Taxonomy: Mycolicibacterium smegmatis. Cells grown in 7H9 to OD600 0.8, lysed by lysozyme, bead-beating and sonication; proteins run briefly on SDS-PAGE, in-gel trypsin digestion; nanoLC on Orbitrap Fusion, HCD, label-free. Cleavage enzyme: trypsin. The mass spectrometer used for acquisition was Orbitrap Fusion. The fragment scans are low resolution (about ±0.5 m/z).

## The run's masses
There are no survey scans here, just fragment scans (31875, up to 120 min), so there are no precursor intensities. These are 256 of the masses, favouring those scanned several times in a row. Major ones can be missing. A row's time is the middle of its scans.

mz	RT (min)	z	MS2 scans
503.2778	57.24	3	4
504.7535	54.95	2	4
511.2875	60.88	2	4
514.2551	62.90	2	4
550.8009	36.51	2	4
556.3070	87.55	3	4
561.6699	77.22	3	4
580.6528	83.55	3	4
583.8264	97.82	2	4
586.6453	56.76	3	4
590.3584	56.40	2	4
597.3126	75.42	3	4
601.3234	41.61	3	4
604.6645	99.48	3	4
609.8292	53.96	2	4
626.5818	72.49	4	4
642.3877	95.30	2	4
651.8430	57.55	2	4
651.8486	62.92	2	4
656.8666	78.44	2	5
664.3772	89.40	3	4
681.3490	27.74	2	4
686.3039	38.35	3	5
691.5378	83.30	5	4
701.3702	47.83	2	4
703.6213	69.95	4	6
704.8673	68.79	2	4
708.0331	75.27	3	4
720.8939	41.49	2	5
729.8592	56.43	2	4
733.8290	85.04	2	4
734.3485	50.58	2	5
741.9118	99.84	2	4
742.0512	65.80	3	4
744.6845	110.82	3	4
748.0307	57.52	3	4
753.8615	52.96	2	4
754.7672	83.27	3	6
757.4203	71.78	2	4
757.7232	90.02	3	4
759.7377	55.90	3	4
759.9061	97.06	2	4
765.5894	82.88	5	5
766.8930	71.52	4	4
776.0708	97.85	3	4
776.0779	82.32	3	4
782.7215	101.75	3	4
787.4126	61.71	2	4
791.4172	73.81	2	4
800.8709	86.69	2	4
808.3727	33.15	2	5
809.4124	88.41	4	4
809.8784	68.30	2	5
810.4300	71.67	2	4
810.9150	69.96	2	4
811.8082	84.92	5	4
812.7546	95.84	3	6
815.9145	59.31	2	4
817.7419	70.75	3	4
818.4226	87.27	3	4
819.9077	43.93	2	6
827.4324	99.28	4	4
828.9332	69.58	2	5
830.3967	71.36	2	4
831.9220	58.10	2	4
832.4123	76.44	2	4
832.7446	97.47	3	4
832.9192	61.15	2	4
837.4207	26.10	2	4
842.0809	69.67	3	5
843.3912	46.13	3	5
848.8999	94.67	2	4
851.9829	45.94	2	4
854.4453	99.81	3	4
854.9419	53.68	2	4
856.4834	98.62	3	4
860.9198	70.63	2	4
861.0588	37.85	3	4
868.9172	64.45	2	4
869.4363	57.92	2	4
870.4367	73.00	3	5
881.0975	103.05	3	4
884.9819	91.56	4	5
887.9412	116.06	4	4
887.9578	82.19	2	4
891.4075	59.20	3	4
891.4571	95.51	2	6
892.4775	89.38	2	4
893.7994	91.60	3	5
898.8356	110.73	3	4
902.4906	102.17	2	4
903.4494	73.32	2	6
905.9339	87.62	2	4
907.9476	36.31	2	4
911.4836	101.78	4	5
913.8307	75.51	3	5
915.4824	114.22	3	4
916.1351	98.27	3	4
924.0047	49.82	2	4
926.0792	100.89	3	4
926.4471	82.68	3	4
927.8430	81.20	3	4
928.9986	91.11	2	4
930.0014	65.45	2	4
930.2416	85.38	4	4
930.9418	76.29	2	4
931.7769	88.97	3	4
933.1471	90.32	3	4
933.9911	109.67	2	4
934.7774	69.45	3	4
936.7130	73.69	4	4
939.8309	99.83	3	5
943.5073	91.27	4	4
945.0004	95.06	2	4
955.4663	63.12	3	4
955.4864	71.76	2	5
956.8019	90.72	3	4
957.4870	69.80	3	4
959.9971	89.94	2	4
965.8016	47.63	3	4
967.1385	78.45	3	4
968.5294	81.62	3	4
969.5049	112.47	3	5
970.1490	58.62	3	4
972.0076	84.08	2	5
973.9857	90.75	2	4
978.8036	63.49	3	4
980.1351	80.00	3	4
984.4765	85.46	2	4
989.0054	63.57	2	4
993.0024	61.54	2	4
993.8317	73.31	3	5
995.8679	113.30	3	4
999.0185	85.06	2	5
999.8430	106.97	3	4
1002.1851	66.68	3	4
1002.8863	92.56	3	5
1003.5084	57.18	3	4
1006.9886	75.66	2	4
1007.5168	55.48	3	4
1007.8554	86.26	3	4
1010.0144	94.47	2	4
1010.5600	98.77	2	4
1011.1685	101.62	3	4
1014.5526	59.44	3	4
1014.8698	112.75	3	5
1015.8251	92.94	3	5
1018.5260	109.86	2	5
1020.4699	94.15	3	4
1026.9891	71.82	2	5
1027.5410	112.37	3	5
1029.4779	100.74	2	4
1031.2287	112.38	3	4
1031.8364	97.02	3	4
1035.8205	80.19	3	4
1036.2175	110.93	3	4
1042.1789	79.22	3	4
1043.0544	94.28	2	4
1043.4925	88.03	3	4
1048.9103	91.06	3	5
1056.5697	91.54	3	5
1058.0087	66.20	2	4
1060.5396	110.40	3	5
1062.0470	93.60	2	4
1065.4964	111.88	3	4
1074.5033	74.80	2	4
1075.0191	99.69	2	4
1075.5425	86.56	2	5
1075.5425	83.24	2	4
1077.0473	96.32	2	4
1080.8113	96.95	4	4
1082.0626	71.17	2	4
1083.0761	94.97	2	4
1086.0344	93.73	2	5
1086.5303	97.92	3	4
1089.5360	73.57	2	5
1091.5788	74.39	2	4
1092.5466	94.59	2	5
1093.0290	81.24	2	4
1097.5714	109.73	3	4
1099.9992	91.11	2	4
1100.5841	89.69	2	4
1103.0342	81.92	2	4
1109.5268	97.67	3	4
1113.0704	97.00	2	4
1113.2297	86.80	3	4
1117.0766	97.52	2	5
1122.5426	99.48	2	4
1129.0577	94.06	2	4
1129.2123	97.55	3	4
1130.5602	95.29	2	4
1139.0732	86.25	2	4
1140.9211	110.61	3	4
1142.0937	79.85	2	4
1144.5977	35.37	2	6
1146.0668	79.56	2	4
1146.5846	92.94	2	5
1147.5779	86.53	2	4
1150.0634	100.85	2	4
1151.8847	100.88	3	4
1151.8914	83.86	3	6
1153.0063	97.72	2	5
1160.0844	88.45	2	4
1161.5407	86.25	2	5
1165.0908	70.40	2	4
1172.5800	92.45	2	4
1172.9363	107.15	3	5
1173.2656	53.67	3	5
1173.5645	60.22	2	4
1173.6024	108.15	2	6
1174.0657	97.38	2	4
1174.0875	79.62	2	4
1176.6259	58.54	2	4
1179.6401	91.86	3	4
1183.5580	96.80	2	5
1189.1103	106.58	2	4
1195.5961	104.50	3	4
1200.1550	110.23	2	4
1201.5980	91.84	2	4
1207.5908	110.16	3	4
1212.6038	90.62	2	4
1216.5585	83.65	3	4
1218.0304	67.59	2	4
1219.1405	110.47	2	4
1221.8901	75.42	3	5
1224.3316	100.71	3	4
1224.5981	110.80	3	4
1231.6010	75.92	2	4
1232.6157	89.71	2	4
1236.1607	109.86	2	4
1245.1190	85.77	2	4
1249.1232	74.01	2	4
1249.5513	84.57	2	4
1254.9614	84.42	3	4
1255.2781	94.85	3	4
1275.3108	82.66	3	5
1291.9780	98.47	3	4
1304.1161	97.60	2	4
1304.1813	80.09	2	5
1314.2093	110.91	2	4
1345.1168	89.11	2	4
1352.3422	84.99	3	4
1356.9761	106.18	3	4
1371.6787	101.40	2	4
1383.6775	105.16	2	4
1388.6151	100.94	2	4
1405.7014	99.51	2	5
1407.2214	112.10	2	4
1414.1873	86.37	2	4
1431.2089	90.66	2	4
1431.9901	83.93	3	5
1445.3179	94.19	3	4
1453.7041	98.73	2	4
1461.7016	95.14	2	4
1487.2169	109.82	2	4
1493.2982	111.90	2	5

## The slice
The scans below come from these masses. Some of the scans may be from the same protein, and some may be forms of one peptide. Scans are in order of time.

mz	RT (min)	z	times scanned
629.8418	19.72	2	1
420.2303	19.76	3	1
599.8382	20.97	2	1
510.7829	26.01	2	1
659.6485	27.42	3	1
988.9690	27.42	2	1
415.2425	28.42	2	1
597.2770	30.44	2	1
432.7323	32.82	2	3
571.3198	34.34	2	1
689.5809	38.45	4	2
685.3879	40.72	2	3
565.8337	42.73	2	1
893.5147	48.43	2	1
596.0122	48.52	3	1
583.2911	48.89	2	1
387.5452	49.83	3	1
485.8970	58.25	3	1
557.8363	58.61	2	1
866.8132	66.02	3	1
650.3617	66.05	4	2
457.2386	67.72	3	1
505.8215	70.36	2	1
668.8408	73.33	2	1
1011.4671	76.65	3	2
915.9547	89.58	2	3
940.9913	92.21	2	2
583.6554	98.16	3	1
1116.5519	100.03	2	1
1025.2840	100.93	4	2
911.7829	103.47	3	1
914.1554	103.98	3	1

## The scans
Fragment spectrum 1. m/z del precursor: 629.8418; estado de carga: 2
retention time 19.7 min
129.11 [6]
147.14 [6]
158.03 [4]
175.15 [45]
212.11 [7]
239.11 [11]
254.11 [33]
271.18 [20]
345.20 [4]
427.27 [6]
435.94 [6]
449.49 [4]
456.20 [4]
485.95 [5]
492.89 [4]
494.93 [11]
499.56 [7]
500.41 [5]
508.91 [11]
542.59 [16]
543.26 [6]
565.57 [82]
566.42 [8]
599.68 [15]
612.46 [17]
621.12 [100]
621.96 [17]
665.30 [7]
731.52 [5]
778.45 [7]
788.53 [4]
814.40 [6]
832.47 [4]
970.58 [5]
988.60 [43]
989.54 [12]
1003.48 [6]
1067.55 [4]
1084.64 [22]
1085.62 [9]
Matched peaks: y1 175.15; y3 427.27; y5 665.30; y6 778.45; y8 988.60; y8++ 494.93; b2 271.18; b6 731.52; b7 832.47; b9 1084.64; y8-H2O 970.58; b2-NH3 254.11; b7-H2O 814.40; b9-NH3 1067.55; precursor-H2O++ 621.12; y8 13C 989.54; b9 13C 1085.62
Proposed sequence: NRPILHTHDR
Probability correct: 99%

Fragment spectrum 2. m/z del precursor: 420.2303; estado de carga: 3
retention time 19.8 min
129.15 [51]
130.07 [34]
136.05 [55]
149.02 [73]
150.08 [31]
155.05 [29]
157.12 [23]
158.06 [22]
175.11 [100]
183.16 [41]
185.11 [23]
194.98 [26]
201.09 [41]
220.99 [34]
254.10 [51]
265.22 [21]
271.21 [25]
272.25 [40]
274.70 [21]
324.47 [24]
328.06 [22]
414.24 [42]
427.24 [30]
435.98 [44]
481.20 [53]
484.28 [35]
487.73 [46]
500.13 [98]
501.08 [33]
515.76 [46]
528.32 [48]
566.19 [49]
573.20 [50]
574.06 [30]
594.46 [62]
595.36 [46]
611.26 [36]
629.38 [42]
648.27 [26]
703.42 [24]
The same neutral mass as scan 1, in a different charge state and at about the same time. Recurring here: that scan's b2, y1 and y3.
Matched peaks: y1 175.11; y3 427.24; y4 528.32; y9++ 573.20; b2 271.21; b4 481.20; b5 594.46; y1-H2O 157.12; y5-NH3 648.27; precursor-H2O+++ 414.24
Proposed sequence: NRPILHTHDR
Probability correct: 99%

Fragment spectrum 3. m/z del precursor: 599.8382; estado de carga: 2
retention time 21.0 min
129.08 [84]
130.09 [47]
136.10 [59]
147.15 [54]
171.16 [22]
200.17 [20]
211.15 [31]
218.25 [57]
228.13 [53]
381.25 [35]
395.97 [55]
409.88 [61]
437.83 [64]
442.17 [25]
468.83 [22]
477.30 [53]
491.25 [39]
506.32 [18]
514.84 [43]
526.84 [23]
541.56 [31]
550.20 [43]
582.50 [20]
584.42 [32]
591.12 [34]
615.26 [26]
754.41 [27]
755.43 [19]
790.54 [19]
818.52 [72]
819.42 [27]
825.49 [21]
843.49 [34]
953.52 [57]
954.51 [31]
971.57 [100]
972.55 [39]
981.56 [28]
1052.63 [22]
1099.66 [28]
Matched peaks: y1 147.15; y2 218.25; y3 381.25; y5 615.26; y8 971.57; y9 1099.66; b2 228.13; b5 584.42; b7 818.52; b7++ 409.88; b8 981.56; b8++ 491.25; b9 1052.63; b9++ 526.84; y1-H2O 129.08; y6-NH3 754.41; b2-NH3 211.15; a7 790.54; a2 or y2-H2O 200.17; precursor-H2O++ 591.12; imm. Y 136.10; b7 13C 819.42; y8 13C 972.55
Proposed sequence: VQSLRPHYAK
Probability correct: 99%

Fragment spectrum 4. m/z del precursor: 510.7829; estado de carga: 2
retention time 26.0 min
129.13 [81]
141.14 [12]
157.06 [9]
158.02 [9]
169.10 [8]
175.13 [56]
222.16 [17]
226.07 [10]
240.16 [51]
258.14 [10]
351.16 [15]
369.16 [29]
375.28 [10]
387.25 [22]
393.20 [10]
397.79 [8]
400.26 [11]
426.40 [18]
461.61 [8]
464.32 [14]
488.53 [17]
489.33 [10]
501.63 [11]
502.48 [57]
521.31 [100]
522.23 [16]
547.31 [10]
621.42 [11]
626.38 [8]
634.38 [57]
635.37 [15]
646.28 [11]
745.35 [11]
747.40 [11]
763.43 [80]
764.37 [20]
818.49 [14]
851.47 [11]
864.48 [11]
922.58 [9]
Matched peaks: y1 175.13; y3 375.28; y5 621.42; y7 864.48; b3 400.26; b4 547.31; b5 646.28; b6 747.40; y1-H2O 157.06; a1 129.13; precursor-H2O++ 501.63
Proposed sequence: RNEFVTVR
Probability correct: 99%

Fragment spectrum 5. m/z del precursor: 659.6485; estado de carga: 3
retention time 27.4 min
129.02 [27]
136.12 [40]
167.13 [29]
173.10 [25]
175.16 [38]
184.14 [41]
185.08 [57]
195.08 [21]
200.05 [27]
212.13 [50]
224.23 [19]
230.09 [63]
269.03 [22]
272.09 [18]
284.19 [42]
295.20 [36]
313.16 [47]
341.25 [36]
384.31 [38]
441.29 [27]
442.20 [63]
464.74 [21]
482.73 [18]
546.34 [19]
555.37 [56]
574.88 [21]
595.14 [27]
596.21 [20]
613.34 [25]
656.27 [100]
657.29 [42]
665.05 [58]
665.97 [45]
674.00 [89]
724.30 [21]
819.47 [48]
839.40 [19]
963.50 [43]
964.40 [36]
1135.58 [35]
Matched peaks: y2 284.19; y3 341.25; y4 442.20; y5 555.37; y6 656.27; y7 819.47; y9 963.50; y9++ 482.73; y11 1135.58; y13++ 674.00; y14++ 724.30; b2 129.02; b3 230.09; b3-H2O 212.13; b4-H2O 313.16; b7-H2O 613.34; b10-H2O++ or b5-H2O 441.29; imm. Y 136.12; y6 13C 657.29
Proposed sequence: AGTTQATPNGDGSYTLTGHK
Probability correct: 99%

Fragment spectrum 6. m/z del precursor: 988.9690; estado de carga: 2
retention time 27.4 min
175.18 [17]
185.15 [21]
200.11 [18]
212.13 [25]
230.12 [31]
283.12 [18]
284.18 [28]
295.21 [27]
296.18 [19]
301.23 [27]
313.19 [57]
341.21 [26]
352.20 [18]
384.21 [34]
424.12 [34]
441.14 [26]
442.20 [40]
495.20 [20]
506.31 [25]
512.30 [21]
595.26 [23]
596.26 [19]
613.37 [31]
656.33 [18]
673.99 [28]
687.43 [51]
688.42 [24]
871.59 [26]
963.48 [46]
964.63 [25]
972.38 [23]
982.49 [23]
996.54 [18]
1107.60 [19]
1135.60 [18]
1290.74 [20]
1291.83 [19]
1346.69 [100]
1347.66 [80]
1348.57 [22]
Same neutral mass as scan 5, at another charge and at about the same time. The peaks in common include scan 5's b3, y2, y3, y4, y6, y9, y11 and y13++.
Matched peaks: y2 284.18; y3 341.21; y4 442.20; y6 656.33; y9 963.48; y11 1135.60; y13 1346.69; y13++ 673.99; b3 230.12; b3-H2O 212.13; b4-H2O 313.19; b5-H2O 441.14; b6-H2O 512.30; b7-H2O 613.37; b11-H2O 996.54; y9 13C 964.63; y13 13C 1347.66
Proposed sequence: AGTTQATPNGDGSYTLTGHK
Probability correct: 90%

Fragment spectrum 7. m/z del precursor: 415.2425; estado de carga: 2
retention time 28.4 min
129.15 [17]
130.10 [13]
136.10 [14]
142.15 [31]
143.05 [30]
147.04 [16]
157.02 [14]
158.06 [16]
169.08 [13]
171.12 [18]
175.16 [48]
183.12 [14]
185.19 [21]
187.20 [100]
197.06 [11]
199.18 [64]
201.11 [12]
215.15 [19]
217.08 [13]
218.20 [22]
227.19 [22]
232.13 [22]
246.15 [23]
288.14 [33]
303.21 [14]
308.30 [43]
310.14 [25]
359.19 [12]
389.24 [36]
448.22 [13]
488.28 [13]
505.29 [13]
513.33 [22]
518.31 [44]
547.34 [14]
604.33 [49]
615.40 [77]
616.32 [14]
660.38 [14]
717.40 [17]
Matched peaks: y1 175.16; y2 288.14; y3 389.24; y4 518.31; y5 615.40; y5++ 308.30; b2 215.15; y1-H2O 157.02; y1-NH3 158.06; b2-H2O 197.06; a2 187.20; y5 13C 616.32
Proposed sequence: ITPETLR
Probability correct: 99%

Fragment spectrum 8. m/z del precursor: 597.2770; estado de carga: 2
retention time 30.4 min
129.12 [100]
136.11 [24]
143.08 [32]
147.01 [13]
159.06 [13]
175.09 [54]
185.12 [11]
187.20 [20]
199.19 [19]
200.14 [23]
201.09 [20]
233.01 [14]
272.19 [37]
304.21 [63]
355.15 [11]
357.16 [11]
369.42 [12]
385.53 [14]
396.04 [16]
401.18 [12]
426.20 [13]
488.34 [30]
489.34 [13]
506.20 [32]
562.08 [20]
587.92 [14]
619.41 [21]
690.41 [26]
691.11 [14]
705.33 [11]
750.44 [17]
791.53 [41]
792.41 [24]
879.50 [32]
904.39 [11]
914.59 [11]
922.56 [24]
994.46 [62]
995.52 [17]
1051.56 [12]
Matched peaks: y1 175.09; y2 304.21; y4 506.20; y5 619.41; y6 690.41; y7 791.53; y8 922.56; y9 1051.56; y10++ 562.08; b2 143.08; b3 272.19; y3-H2O 401.18; y4-H2O 488.34; y8-H2O 904.39; y4-H2O 13C 489.34; y7 13C 792.41
Proposed sequence: AAEMTAISDER
Probability correct: 99%

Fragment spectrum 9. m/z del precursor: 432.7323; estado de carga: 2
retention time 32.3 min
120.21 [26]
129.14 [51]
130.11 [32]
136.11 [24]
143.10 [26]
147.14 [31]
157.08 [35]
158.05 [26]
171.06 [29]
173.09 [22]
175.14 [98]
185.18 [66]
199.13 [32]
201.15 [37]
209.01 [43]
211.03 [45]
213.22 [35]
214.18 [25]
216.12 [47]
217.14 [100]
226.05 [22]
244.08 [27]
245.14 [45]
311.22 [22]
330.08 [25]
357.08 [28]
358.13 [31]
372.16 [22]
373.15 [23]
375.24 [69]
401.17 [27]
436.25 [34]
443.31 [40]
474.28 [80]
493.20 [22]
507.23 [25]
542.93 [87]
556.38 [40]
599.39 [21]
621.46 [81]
Against scan 4, the neutral mass is about 156.10 Da lighter. Shared peaks include scan 4's y1, y3 and y5. Shifted by that mass: scan 4's b3 to 244.08 (b2 here).
Matched peaks: y1 175.14; y3 375.24; y4 474.28; y5 621.46; y5++ 311.22; b2 244.08; y1-H2O 157.08; b2-H2O 226.05; b3-H2O 373.15; a2 216.12; imm. F 120.21
Proposed sequence: NEFVTVR
Probability correct: 95%

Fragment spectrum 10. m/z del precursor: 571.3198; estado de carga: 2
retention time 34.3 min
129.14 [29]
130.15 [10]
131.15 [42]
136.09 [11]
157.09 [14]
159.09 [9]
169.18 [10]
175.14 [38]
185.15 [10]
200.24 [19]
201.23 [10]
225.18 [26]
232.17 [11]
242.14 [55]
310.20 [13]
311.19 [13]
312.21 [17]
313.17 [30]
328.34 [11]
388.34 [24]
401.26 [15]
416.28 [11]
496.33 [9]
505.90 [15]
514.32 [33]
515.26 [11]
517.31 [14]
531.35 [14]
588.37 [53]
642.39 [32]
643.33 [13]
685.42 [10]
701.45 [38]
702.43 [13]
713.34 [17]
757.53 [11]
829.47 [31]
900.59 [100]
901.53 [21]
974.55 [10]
Matched peaks: y1 175.14; y2 232.17; y4 388.34; y5 517.31; y6 588.37; y7 701.45; y8 829.47; y9 900.59; b2 242.14; b3 313.17; b2-NH3 225.18; y7 13C 702.43; y9 13C 901.53
Proposed sequence: LQAQIAEGVGR
Probability correct: 99%

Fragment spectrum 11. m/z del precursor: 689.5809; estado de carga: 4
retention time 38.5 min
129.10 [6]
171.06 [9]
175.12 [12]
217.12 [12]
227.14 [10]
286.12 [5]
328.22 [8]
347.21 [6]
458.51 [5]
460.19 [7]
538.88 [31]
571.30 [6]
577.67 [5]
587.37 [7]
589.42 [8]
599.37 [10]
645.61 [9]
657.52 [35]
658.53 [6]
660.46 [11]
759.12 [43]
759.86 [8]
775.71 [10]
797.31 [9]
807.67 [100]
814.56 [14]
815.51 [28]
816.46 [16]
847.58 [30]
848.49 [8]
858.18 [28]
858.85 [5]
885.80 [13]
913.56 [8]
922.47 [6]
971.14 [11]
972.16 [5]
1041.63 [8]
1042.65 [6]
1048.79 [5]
Matched peaks: y1 175.12; y3 347.21; y5 589.42; y6 660.46; y13++ 759.12; y14++ 807.67; y14+++ 538.88; y15++ 858.18; y16++ 922.47; y17++ 971.14; y23+++ 885.80; b2 217.12; b5 587.37; b7 815.51; b9 1041.63; b18++ 1048.79; y5-H2O 571.30; y16-H2O++ 913.56; b7 13C 816.46; b9 13C 1042.65
Proposed sequence: TDVDRVEPETPPEREETDAELTAR
Probability correct: 99%

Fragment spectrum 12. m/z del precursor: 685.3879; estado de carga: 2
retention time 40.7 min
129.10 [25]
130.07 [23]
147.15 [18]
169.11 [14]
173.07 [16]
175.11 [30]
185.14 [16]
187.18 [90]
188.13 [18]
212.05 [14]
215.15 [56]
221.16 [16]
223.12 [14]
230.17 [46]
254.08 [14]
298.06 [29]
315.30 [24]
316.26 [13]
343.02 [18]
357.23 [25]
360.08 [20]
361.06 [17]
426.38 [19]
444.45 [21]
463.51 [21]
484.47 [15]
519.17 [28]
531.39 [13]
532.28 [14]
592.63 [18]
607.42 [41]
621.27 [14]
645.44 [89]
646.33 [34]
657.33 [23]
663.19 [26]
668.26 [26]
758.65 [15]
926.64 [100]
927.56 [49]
Matched peaks: y1 147.15; y7 645.44; y10 926.64; b2 215.15; b3 316.26; y1-H2O 129.10; y6-NH3 531.39; b4-H2O 426.38; a2 187.18; y7 13C 646.33; y10 13C 927.56
Proposed sequence: TLTQPALPSTAAAK
Probability correct: 99%

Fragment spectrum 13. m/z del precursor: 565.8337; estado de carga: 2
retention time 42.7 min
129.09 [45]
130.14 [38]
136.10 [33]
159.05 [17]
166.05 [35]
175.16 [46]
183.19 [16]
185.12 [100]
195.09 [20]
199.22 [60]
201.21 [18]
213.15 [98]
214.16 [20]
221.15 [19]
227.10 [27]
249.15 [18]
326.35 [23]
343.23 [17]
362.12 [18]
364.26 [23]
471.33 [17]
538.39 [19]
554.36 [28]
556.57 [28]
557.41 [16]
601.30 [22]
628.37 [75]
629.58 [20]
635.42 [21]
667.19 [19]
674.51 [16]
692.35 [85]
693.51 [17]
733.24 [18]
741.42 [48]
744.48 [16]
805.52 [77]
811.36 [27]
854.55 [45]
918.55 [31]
Matched peaks: y6 635.42; y7 692.35; y8 805.52; y9 918.55; b2 213.15; b3 326.35; y1-H2O 129.09; y4-NH3 343.23; y5-NH3 471.33; a2 185.12; y7 13C 693.51
Proposed sequence: LVIIGM[Oxidation]QGGVK
Probability correct: 90%

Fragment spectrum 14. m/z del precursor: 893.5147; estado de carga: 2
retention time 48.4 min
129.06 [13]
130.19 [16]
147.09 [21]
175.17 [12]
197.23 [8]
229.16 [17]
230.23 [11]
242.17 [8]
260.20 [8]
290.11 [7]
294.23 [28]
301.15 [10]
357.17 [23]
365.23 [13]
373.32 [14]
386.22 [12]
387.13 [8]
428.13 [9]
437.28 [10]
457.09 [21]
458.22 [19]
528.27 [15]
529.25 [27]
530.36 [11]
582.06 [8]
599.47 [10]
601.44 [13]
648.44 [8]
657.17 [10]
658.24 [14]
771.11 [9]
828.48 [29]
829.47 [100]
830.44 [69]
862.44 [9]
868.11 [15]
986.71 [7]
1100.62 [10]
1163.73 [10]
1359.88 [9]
Matched peaks: y1 147.09; y2 260.20; y3 373.32; y5 601.44; y11++ 582.06; b2 229.16; b3 357.17; b4 428.13; y1-H2O 129.06; y1-NH3 130.19; y2-H2O 242.17; a11 1100.62
Proposed sequence: VEQAPVPRPGPGEVLLK
Probability correct: 99%

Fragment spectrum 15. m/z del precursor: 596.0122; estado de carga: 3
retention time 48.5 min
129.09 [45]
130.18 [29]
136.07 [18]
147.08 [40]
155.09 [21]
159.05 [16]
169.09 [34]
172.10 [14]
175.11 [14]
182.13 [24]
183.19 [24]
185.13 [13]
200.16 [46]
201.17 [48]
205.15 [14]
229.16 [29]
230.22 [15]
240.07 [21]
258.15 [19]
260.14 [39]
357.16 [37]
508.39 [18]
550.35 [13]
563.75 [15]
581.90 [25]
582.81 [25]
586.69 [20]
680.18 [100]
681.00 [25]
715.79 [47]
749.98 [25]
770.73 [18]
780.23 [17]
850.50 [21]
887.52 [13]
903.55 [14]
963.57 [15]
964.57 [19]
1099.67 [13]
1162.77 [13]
The same neutral mass as scan 14, in a different charge state and at about the same time. The peaks in common include scan 14's b2, b3, y1, y2 and y11++.
Matched peaks: y1 147.08; y2 260.14; y11 1162.77; y11++ 581.90; y13++ 680.18; y14++ 715.79; b2 229.16; b3 357.16; y1-H2O 129.09; a2 201.17
Proposed sequence: VEQAPVPRPGPGEVLLK
Probability correct: 90%

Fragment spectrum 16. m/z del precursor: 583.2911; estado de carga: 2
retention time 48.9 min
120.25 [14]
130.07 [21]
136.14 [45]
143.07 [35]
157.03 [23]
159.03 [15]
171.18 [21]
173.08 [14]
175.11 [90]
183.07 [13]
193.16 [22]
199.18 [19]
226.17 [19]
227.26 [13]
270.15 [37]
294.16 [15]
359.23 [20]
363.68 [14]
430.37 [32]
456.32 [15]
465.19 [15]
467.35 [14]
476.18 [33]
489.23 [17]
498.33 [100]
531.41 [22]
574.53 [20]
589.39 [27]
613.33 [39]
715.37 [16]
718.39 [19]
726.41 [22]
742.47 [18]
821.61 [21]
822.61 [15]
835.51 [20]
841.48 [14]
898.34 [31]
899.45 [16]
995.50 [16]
Matched peaks: y1 175.11; y3 476.18; y4 613.33; y5 726.41; y5++ 363.68; y6 841.48; y7 898.34; y8 995.50; y8++ 498.33; b2 171.18; y1-H2O 157.03; a2 143.07; precursor-H2O++ 574.53; imm. W 159.03; y7 13C 899.45
Proposed sequence: GLPGDLHWDR
Probability correct: 99%

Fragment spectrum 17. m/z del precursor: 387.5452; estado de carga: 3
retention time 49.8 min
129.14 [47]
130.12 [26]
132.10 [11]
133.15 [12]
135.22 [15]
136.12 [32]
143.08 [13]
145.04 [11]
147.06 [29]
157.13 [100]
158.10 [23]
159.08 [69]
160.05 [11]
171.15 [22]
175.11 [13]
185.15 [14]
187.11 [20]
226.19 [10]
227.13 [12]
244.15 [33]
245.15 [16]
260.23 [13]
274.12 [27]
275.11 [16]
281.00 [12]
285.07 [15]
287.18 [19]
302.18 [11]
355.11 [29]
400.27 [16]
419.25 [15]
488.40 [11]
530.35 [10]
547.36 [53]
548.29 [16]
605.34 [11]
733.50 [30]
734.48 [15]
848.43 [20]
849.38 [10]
Matched peaks: y1 147.06; y2 244.15; y3 400.27; y4 547.36; y5 733.50; y6 848.43; b2 185.15; y1-H2O 129.14; y2-H2O 226.19; y2-NH3 227.13; y4-NH3 530.35; a2 157.13; imm. W 159.08; y4 13C 548.29; y5 13C 734.48; y6 13C 849.38
Proposed sequence: AIGADWFRPK
Probability correct: 99%

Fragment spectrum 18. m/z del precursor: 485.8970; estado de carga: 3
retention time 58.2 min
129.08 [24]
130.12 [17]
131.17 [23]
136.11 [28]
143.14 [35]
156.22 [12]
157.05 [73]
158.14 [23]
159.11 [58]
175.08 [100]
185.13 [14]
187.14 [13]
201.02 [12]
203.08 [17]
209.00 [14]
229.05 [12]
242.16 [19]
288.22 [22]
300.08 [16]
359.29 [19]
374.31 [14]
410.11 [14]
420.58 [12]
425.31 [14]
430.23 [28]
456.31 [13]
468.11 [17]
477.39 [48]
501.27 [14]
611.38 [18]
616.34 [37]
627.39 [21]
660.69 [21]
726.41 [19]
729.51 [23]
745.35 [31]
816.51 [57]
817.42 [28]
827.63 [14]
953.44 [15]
Matched peaks: y1 175.08; y2 288.22; y3 359.29; y4 430.23; y5 616.34; y6 745.35; y7 816.51; y8 953.44; y8++ 477.39; y11++ 627.39; b2 203.08; b8++ 420.58; y1-H2O 157.05; b2-H2O 185.13; b3-H2O 242.16; imm. W 159.11; y7 13C 817.42
Proposed sequence: SDGGWHAEWAALR
Probability correct: 99%

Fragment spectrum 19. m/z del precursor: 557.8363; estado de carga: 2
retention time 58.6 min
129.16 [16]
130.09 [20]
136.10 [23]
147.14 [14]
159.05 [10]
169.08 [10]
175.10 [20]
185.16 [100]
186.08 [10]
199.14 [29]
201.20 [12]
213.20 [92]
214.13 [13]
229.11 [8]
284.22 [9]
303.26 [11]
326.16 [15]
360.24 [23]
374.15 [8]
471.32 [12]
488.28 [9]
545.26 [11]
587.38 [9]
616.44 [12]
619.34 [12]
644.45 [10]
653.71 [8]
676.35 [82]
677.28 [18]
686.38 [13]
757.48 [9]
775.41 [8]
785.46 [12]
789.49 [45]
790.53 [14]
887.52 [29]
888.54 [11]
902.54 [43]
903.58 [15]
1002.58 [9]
Compared with scan 13, the neutral mass is about 15.99 Da lighter. Recurring here: that scan's b2 and b3. Shifted by that mass: that scan's y6 to 619.34, y7 to 676.35, y8 to 789.49, y9 to 902.54.
Matched peaks: y1 147.14; y3 303.26; y4 360.24; y5 488.28; y6 619.34; y7 676.35; y8 789.49; y9 902.54; b2 213.20; b3 326.16; y1-H2O 129.16; y1-NH3 130.09; y2-NH3 229.11; y5-NH3 471.32; a2 185.16; y7 13C 677.28; y8 13C 790.53; y9 13C 903.58
Proposed sequence: LVIIGMQGGVK
Probability correct: 99%

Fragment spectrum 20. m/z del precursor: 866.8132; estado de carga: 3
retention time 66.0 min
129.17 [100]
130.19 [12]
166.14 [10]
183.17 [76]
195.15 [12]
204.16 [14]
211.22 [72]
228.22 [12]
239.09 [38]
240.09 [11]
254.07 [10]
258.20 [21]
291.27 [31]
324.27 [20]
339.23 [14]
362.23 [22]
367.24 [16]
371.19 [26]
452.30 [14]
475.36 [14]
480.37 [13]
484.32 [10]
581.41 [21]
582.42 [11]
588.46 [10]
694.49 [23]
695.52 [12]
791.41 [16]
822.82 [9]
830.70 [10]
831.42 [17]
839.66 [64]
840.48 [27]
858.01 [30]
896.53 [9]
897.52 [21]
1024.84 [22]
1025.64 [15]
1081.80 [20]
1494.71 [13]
Matched peaks: y2 204.16; y3 291.27; y4 362.23; y5 475.36; y6 588.46; y8 840.48; y9 897.52; y16++ 839.66; y20++ 1024.84; b2 228.22; y1-H2O 129.17; y16-H2O++ 830.70; b2-NH3 211.22
Proposed sequence: VKPIIGAELPIENAQQGHDLLASGK
Probability correct: 90%

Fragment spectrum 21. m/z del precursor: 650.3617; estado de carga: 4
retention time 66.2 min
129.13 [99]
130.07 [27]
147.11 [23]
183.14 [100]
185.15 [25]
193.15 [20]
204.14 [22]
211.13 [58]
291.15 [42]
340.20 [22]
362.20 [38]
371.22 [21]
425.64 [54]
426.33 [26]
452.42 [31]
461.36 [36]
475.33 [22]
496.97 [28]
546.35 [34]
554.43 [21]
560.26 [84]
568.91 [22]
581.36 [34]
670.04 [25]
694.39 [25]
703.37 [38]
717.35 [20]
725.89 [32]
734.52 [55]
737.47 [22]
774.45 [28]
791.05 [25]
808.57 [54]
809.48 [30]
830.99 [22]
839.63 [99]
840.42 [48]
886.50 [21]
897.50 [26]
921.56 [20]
The same neutral mass as scan 20, at another charge and at about the same time. The peaks in common include scan 20's y2, y3, y4, y5, y8, y9 and y16++.
Matched peaks: y1 147.11; y2 204.14; y3 291.15; y4 362.20; y5 475.33; y7 703.37; y8 840.42; y9 897.50; y13++ 670.04; y14++ 734.52; y15++ 791.05; y16++ 839.63; y16+++ 560.26; b7++ 340.20; b8 808.57; b9 921.56; b9++ 461.36; y1-H2O 129.13; b2-NH3 211.13; b8 13C 809.48
Proposed sequence: VKPIIGAELPIENAQQGHDLLASGK
Probability correct: 99%

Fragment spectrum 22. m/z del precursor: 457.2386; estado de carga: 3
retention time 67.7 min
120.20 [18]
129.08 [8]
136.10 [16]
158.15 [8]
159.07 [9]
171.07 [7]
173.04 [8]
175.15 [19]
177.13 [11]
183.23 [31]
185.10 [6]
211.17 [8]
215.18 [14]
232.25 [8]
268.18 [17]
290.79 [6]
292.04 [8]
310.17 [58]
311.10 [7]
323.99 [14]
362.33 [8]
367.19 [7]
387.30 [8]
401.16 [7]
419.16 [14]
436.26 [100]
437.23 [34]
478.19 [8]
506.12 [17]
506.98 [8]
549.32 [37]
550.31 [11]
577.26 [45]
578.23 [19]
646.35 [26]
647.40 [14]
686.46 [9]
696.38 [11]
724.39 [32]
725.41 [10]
Matched peaks: y1 175.15; y2 232.25; y4 436.26; y5 549.32; y6 646.35; y6++ 323.99; b2 173.04; b3 310.17; b5 506.12; b6 577.26; b7 724.39; y1-NH3 158.15; y2-NH3 215.18; b3-H2O 292.04; y12+++ or y4-NH3 419.16; imm. F 120.20; y4 13C 437.23; y5 13C 550.31; b6 13C 578.23; y6 13C 647.40; b7 13C 725.41
Proposed sequence: DGHPVAFPIGFGR
Probability correct: 99%

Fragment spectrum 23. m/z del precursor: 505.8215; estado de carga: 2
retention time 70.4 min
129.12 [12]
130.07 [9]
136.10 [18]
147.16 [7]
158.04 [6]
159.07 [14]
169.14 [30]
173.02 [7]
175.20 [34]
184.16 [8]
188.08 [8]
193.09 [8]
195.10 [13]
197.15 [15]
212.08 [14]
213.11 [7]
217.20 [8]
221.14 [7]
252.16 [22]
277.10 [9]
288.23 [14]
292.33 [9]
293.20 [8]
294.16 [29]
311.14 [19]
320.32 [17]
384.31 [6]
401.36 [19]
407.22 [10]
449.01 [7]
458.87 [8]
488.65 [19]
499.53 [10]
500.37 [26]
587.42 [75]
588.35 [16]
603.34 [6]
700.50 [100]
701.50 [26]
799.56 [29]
Matched peaks: y1 175.20; y2 288.23; y3 401.36; y4 500.37; y5 587.42; y6 700.50; y7 799.56; y8++ 449.01; b2 212.08; b3 311.14; y1-NH3 158.04; y3-NH3 384.31; b2-NH3 195.10; b3-NH3 294.16; b4-NH3 407.22; a2 184.16; y5 13C 588.35; y6 13C 701.50
Proposed sequence: NPVLSVLIR
Probability correct: 99%

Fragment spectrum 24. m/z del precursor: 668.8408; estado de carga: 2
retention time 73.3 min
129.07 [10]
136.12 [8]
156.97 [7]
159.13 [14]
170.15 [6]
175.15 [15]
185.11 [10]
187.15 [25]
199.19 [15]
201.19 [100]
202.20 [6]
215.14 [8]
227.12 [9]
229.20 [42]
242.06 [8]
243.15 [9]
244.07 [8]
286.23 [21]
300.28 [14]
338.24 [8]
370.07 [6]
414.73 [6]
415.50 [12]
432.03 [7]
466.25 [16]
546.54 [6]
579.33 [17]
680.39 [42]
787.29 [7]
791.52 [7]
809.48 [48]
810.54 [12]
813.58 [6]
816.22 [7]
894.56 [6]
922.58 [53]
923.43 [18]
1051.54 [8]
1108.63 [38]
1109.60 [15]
Matched peaks: y1 175.15; y2 338.24; y3 466.25; y4 579.33; y5 680.39; y6 809.48; y7 922.58; y8 1051.54; y9 1108.63; b2 229.20; b3 286.23; y6-H2O 791.52; a2 201.19; imm. Y 136.12; y6 13C 810.54; y7 13C 923.43; y9 13C 1109.60
Proposed sequence: DLGELETIQYR
Probability correct: 99%

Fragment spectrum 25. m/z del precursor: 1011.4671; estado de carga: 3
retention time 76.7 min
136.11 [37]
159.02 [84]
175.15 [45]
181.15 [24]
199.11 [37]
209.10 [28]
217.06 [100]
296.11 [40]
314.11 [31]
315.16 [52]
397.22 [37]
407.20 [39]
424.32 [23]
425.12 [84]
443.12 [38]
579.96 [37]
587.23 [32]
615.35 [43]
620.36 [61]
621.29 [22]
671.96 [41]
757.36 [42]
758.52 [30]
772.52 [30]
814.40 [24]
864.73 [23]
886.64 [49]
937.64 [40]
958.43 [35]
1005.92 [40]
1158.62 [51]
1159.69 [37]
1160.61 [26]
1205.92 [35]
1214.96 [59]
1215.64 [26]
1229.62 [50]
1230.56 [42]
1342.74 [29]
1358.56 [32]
Matched peaks: y1 175.15; y6 620.36; y7 757.36; y11 1158.62; y11++ 579.96; y12 1229.62; y12++ 615.35; y13 1342.74; y13++ 671.96; y16++ 886.64; y22++ 1214.96; y23+++ 864.73; b2-NH3 209.10; b3-NH3 296.11; b4-H2O 424.32; b5-H2O 587.23; b12-H2O 1358.56; imm. Y 136.11; imm. W 159.02; y6 13C 621.29; y11 13C 1159.69; y12 13C 1230.56
Proposed sequence: QPSEYPTDEITDWQLASNAEHSSTGLR
Probability correct: 90%

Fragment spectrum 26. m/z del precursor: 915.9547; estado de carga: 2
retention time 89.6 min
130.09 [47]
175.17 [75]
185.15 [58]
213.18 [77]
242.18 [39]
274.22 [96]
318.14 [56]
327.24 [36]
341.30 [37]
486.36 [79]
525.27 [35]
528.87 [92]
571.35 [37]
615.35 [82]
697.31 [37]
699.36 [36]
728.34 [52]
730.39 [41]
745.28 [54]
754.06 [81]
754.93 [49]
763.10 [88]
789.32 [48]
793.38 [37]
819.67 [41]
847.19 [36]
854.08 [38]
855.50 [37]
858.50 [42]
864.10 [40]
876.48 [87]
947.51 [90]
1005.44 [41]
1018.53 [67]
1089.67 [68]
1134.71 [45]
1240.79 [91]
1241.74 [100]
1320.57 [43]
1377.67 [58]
Matched peaks: y1 175.17; y4 486.36; y5 615.35; y6 730.39; y8 1005.44; y9 1134.71; y10 1320.57; y11 1377.67; b2 213.18; b6 697.31; a2 185.15
Proposed sequence: VLLQGWEQFDEPVDR
Probability correct: 98%

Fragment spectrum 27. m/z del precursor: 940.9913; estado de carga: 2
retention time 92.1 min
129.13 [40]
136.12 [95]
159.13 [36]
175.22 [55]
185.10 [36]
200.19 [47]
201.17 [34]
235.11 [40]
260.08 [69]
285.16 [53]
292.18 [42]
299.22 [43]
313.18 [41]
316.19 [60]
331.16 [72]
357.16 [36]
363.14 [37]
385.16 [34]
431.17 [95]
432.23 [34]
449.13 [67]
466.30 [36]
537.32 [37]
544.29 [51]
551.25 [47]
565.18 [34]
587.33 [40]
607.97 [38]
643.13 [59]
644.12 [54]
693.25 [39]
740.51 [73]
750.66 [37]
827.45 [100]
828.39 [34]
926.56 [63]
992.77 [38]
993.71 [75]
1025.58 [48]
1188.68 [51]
Matched peaks: y5 544.29; y7 740.51; y8 827.45; y9 926.56; y10 1025.58; y11 1188.68; b4 331.16; b6 565.18; b7 693.25; y1-H2O 129.13; b2-H2O 185.10; b3 or y2 260.08; imm. Y 136.12; y8 13C 828.39
Proposed sequence: SDGAYAQYVVSPVGNLLK
Probability correct: 99%

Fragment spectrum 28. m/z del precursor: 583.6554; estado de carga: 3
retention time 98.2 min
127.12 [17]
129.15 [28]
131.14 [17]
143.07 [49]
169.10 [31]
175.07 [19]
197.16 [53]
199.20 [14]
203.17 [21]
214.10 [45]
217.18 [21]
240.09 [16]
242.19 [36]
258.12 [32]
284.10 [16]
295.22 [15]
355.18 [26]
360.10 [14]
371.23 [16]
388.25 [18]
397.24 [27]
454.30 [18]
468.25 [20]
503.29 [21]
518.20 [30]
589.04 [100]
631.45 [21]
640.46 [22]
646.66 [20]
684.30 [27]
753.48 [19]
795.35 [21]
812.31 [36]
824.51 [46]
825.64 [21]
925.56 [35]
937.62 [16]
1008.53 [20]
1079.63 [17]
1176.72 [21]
Matched peaks: y4 503.29; y5 640.46; y6 753.48; y7 824.51; y8 937.62; y9 1008.53; y10 1079.63; y11 1176.72; y11++ 589.04; y12++ 646.66; b2 143.07; b3 214.10; b8++ 371.23; b9 812.31; b10 925.56; y1-H2O 129.15; b10-H2O++ 454.30; y7 13C 825.64
Proposed sequence: AAAMLDPAAIALHGLWK
Probability correct: 99%

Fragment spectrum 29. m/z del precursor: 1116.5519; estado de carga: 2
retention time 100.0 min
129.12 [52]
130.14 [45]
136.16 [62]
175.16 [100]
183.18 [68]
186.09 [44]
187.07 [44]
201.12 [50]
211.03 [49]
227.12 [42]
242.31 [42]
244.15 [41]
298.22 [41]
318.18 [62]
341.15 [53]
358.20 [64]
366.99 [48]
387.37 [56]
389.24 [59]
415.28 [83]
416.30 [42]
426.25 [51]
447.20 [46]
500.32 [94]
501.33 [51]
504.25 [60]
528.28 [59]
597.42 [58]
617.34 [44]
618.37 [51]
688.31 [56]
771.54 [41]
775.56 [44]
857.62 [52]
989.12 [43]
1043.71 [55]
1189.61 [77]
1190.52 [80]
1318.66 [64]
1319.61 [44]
Matched peaks: y1 175.16; y3 389.24; y4 504.25; y5 617.34; y6 688.31; y7 775.56; y12 1189.61; y13 1318.66; b2 201.12; b3 298.22; y13 13C 1319.61
Proposed sequence: EAPLM[Oxidation]GIWEGSGNVSALDTLR
Probability correct: 99%

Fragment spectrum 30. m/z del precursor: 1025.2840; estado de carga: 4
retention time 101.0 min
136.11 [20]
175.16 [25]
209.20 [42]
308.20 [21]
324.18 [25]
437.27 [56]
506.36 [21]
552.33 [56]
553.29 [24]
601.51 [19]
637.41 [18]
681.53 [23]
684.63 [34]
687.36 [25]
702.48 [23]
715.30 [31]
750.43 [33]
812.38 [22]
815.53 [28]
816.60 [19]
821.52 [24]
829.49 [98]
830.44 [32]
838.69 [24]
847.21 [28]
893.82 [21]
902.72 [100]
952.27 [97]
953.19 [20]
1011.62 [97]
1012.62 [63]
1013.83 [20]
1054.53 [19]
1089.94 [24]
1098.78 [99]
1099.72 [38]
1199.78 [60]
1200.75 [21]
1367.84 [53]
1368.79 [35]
Matched peaks: y1 175.16; y5 601.51; y6 702.48; y7 815.53; y9 1011.62; y11 1199.78; y13 1367.84; y13++ 684.63; b2 209.20; b3 324.18; b4 437.27; b6 637.41; b7 750.43; b8 821.52; b14++ 681.53; b17++ 838.69; b18++ 902.72; b19++ 952.27; y9++ or b5-H2O 506.36; y10 or y20++ 1098.78; imm. Y 136.11; y9 13C 1012.62; y11 13C 1200.75; y13 13C 1368.79
Proposed sequence: AHDLSLLASSGTHAVTNQVPPLEDYNPATSPVLTEALIR
Probability correct: 90%

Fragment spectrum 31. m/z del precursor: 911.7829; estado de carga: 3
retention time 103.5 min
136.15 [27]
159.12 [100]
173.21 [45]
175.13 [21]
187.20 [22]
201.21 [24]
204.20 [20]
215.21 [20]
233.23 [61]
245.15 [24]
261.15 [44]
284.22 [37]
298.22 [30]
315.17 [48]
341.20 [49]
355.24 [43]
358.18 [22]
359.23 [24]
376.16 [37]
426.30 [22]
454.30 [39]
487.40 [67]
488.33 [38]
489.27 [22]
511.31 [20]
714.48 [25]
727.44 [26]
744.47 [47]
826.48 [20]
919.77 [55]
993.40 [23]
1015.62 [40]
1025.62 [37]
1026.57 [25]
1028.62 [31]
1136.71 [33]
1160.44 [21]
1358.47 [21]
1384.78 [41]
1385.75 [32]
Matched peaks: y1 175.13; y4 511.31; y6 727.44; y7 826.48; y9 1025.62; y12 1384.78; y17++ 919.77; b2 261.15; a2 233.23; b8 or y18++ 993.40; imm. Y 136.15; y9 13C 1026.57; y12 13C 1385.75
Proposed sequence: FIMDEIFPGGELPYVAQVSEHAQR
Probability correct: 85%

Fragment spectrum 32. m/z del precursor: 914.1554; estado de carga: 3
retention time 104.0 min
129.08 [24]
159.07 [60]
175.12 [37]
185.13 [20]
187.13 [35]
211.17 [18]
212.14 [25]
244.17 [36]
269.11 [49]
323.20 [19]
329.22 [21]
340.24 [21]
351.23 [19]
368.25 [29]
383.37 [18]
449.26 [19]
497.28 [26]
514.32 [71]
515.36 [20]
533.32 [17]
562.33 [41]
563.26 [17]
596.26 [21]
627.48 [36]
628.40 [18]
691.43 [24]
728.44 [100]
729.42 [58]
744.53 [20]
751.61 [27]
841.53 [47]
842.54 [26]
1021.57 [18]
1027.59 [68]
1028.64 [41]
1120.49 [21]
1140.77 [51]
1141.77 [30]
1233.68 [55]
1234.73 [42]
Matched peaks: y1 175.12; y4 514.32; y5 627.48; y6 728.44; y7 841.53; y9 1027.59; y10 1140.77; b2 187.13; b3 244.17; b10 1021.57; b11 1120.49; b12 1233.68; b15++ 751.61; y4-NH3 497.28; b4-NH3 340.24; a2 159.07; a4 329.22; y4 13C 515.36; y5 13C 628.40; y6 13C 729.42; y7 13C 842.54; y9 13C 1028.64; y10 13C 1141.77; b12 13C 1234.73
Proposed sequence: SVGIDAEPHDVLPNGVLDAITLPIER
Probability correct: 99%

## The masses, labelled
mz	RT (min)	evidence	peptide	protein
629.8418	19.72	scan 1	NRPILHTHDR	Acyl-CoA dehydrogenase (A0QS85)
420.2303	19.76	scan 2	NRPILHTHDR	Acyl-CoA dehydrogenase (A0QS85)
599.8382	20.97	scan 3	VQSLRPHYAK	mmaA2
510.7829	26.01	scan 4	RNEFVTVR	4-phosphopantetheinyl transferase (I7FJX6)
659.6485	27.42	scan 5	AGTTQATPNGDGSYTLTGHK	Acyl-CoA dehydrogenase (A0QS85)
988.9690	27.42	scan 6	AGTTQATPNGDGSYTLTGHK	Acyl-CoA dehydrogenase (A0QS85)
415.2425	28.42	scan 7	ITPETLR	Propanediol dehydratase small subunit (I7FYE0)
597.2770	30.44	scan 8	AAEMTAISDER	Propanediol dehydratase small subunit (I7FYE0)
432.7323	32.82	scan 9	NEFVTVR	4-phosphopantetheinyl transferase (I7FJX6)
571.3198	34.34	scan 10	LQAQIAEGVGR	Propanediol dehydratase small subunit (I7FYE0)
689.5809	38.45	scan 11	TDVDRVEPETPPEREETDAELTAR	sigH
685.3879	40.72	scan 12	TLTQPALPSTAAAK	3-carboxy-cis,cis-muconate cycloisomerase (I7G8W1)
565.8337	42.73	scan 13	LVIIGM[Oxidation]QGGVK	Quinone oxidoreductase (A0R5Y8)
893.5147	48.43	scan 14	VEQAPVPRPGPGEVLLK	Oxidoreductase, zinc-binding dehydrogenase family protein (A0QWX1)
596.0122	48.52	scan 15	VEQAPVPRPGPGEVLLK	Oxidoreductase, zinc-binding dehydrogenase family protein (A0QWX1)
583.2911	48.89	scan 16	GLPGDLHWDR	4-phosphopantetheinyl transferase (I7FJX6)
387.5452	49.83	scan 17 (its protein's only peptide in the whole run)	AIGADWFRPK	Steroid C26-monooxygenase (A0QSC5) (rests on one peptide)
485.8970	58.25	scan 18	SDGGWHAEWAALR	3-carboxy-cis,cis-muconate cycloisomerase (I7G8W1)
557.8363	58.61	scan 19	LVIIGMQGGVK	Quinone oxidoreductase (A0R5Y8)
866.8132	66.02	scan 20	VKPIIGAELPIENAQQGHDLLASGK	Quinone oxidoreductase (A0R5Y8)
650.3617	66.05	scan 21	VKPIIGAELPIENAQQGHDLLASGK	Quinone oxidoreductase (A0R5Y8)
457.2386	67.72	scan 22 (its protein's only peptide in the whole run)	DGHPVAFPIGFGR	Pyridoxamine 5'-phosphate oxidase-related, FMN-binding protein (I7G6H0) (rests on one peptide)
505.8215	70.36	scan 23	NPVLSVLIR	3-carboxy-cis,cis-muconate cycloisomerase (I7G8W1)
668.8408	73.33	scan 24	DLGELETIQYR	Acyl-CoA dehydrogenase (A0QS85)
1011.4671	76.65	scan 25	QPSEYPTDEITDWQLASNAEHSSTGLR	sigH
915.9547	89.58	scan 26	VLLQGWEQFDEPVDR	mmaA2
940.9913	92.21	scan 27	SDGAYAQYVVSPVGNLLK	Oxidoreductase, zinc-binding dehydrogenase family protein (A0QWX1)
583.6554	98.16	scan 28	AAAMLDPAAIALHGLWK	Oxidoreductase, zinc-binding dehydrogenase family protein (A0QWX1)
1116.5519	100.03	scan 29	EAPLM[Oxidation]GIWEGSGNVSALDTLR	Acyl-CoA dehydrogenase (A0QS85)
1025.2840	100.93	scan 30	AHDLSLLASSGTHAVTNQVPPLEDYNPATSPVLTEALIR	Acyl-CoA dehydrogenase (A0QS85)
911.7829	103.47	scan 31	FIMDEIFPGGELPYVAQVSEHAQR	mmaA2
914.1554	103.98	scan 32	SVGIDAEPHDVLPNGVLDAITLPIER	4-phosphopantetheinyl transferase (I7FJX6)

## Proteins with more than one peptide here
- Scans 1, 2, 5, 6, 24, 29 and 30: 5 peptides of Acyl-CoA dehydrogenase (MSMEG_1387, A0QS85). These scans cover residues 2-40, 72-81, 199-218, 423-443 and 479-489 of its 551 residues.
- Scans 3, 26 and 31: 3 peptides of Mycolic acid synthase (mmaA2, I7G9W3). These scans cover residues 124-138, 200-223 and 231-240 of its 294 residues.
- Scans 4, 9, 16 and 32: 4 peptides of 4-phosphopantetheinyl transferase (MSMEI_2585, I7FJX6). These scans cover residues 44-51, 105-130 and 135-144 of its 221 residues.
- Scans 7, 8 and 10: 3 peptides of Propanediol dehydratase small subunit (MSMEI_1509, I7FYE0). These scans cover residues 54-71 and 81-91 of its 146 residues.
- Scans 11 and 25: 2 peptides of ECF RNA polymerase sigma factor SigH (sigH, A0QTP2). These scans cover residues 2-25 and 97-123 of its 215 residues.
- Scans 12, 18 and 23: 3 peptides of 3-carboxy-cis,cis-muconate cycloisomerase (MSMEI_2541, I7G8W1). These scans cover residues 144-157, 276-284 and 309-321 of its 400 residues.
- Scans 13, 19, 20 and 21: 2 peptides of Quinone oxidoreductase (MSMEG_6362, A0R5Y8). These scans cover residues 229-239 and 290-314 of its 325 residues.
- Scans 14, 15, 27 and 28: 3 peptides of Oxidoreductase, zinc-binding dehydrogenase family protein (MSMEG_3094, A0QWX1). These scans cover residues 34-50, 132-149 and 158-174 of its 363 residues.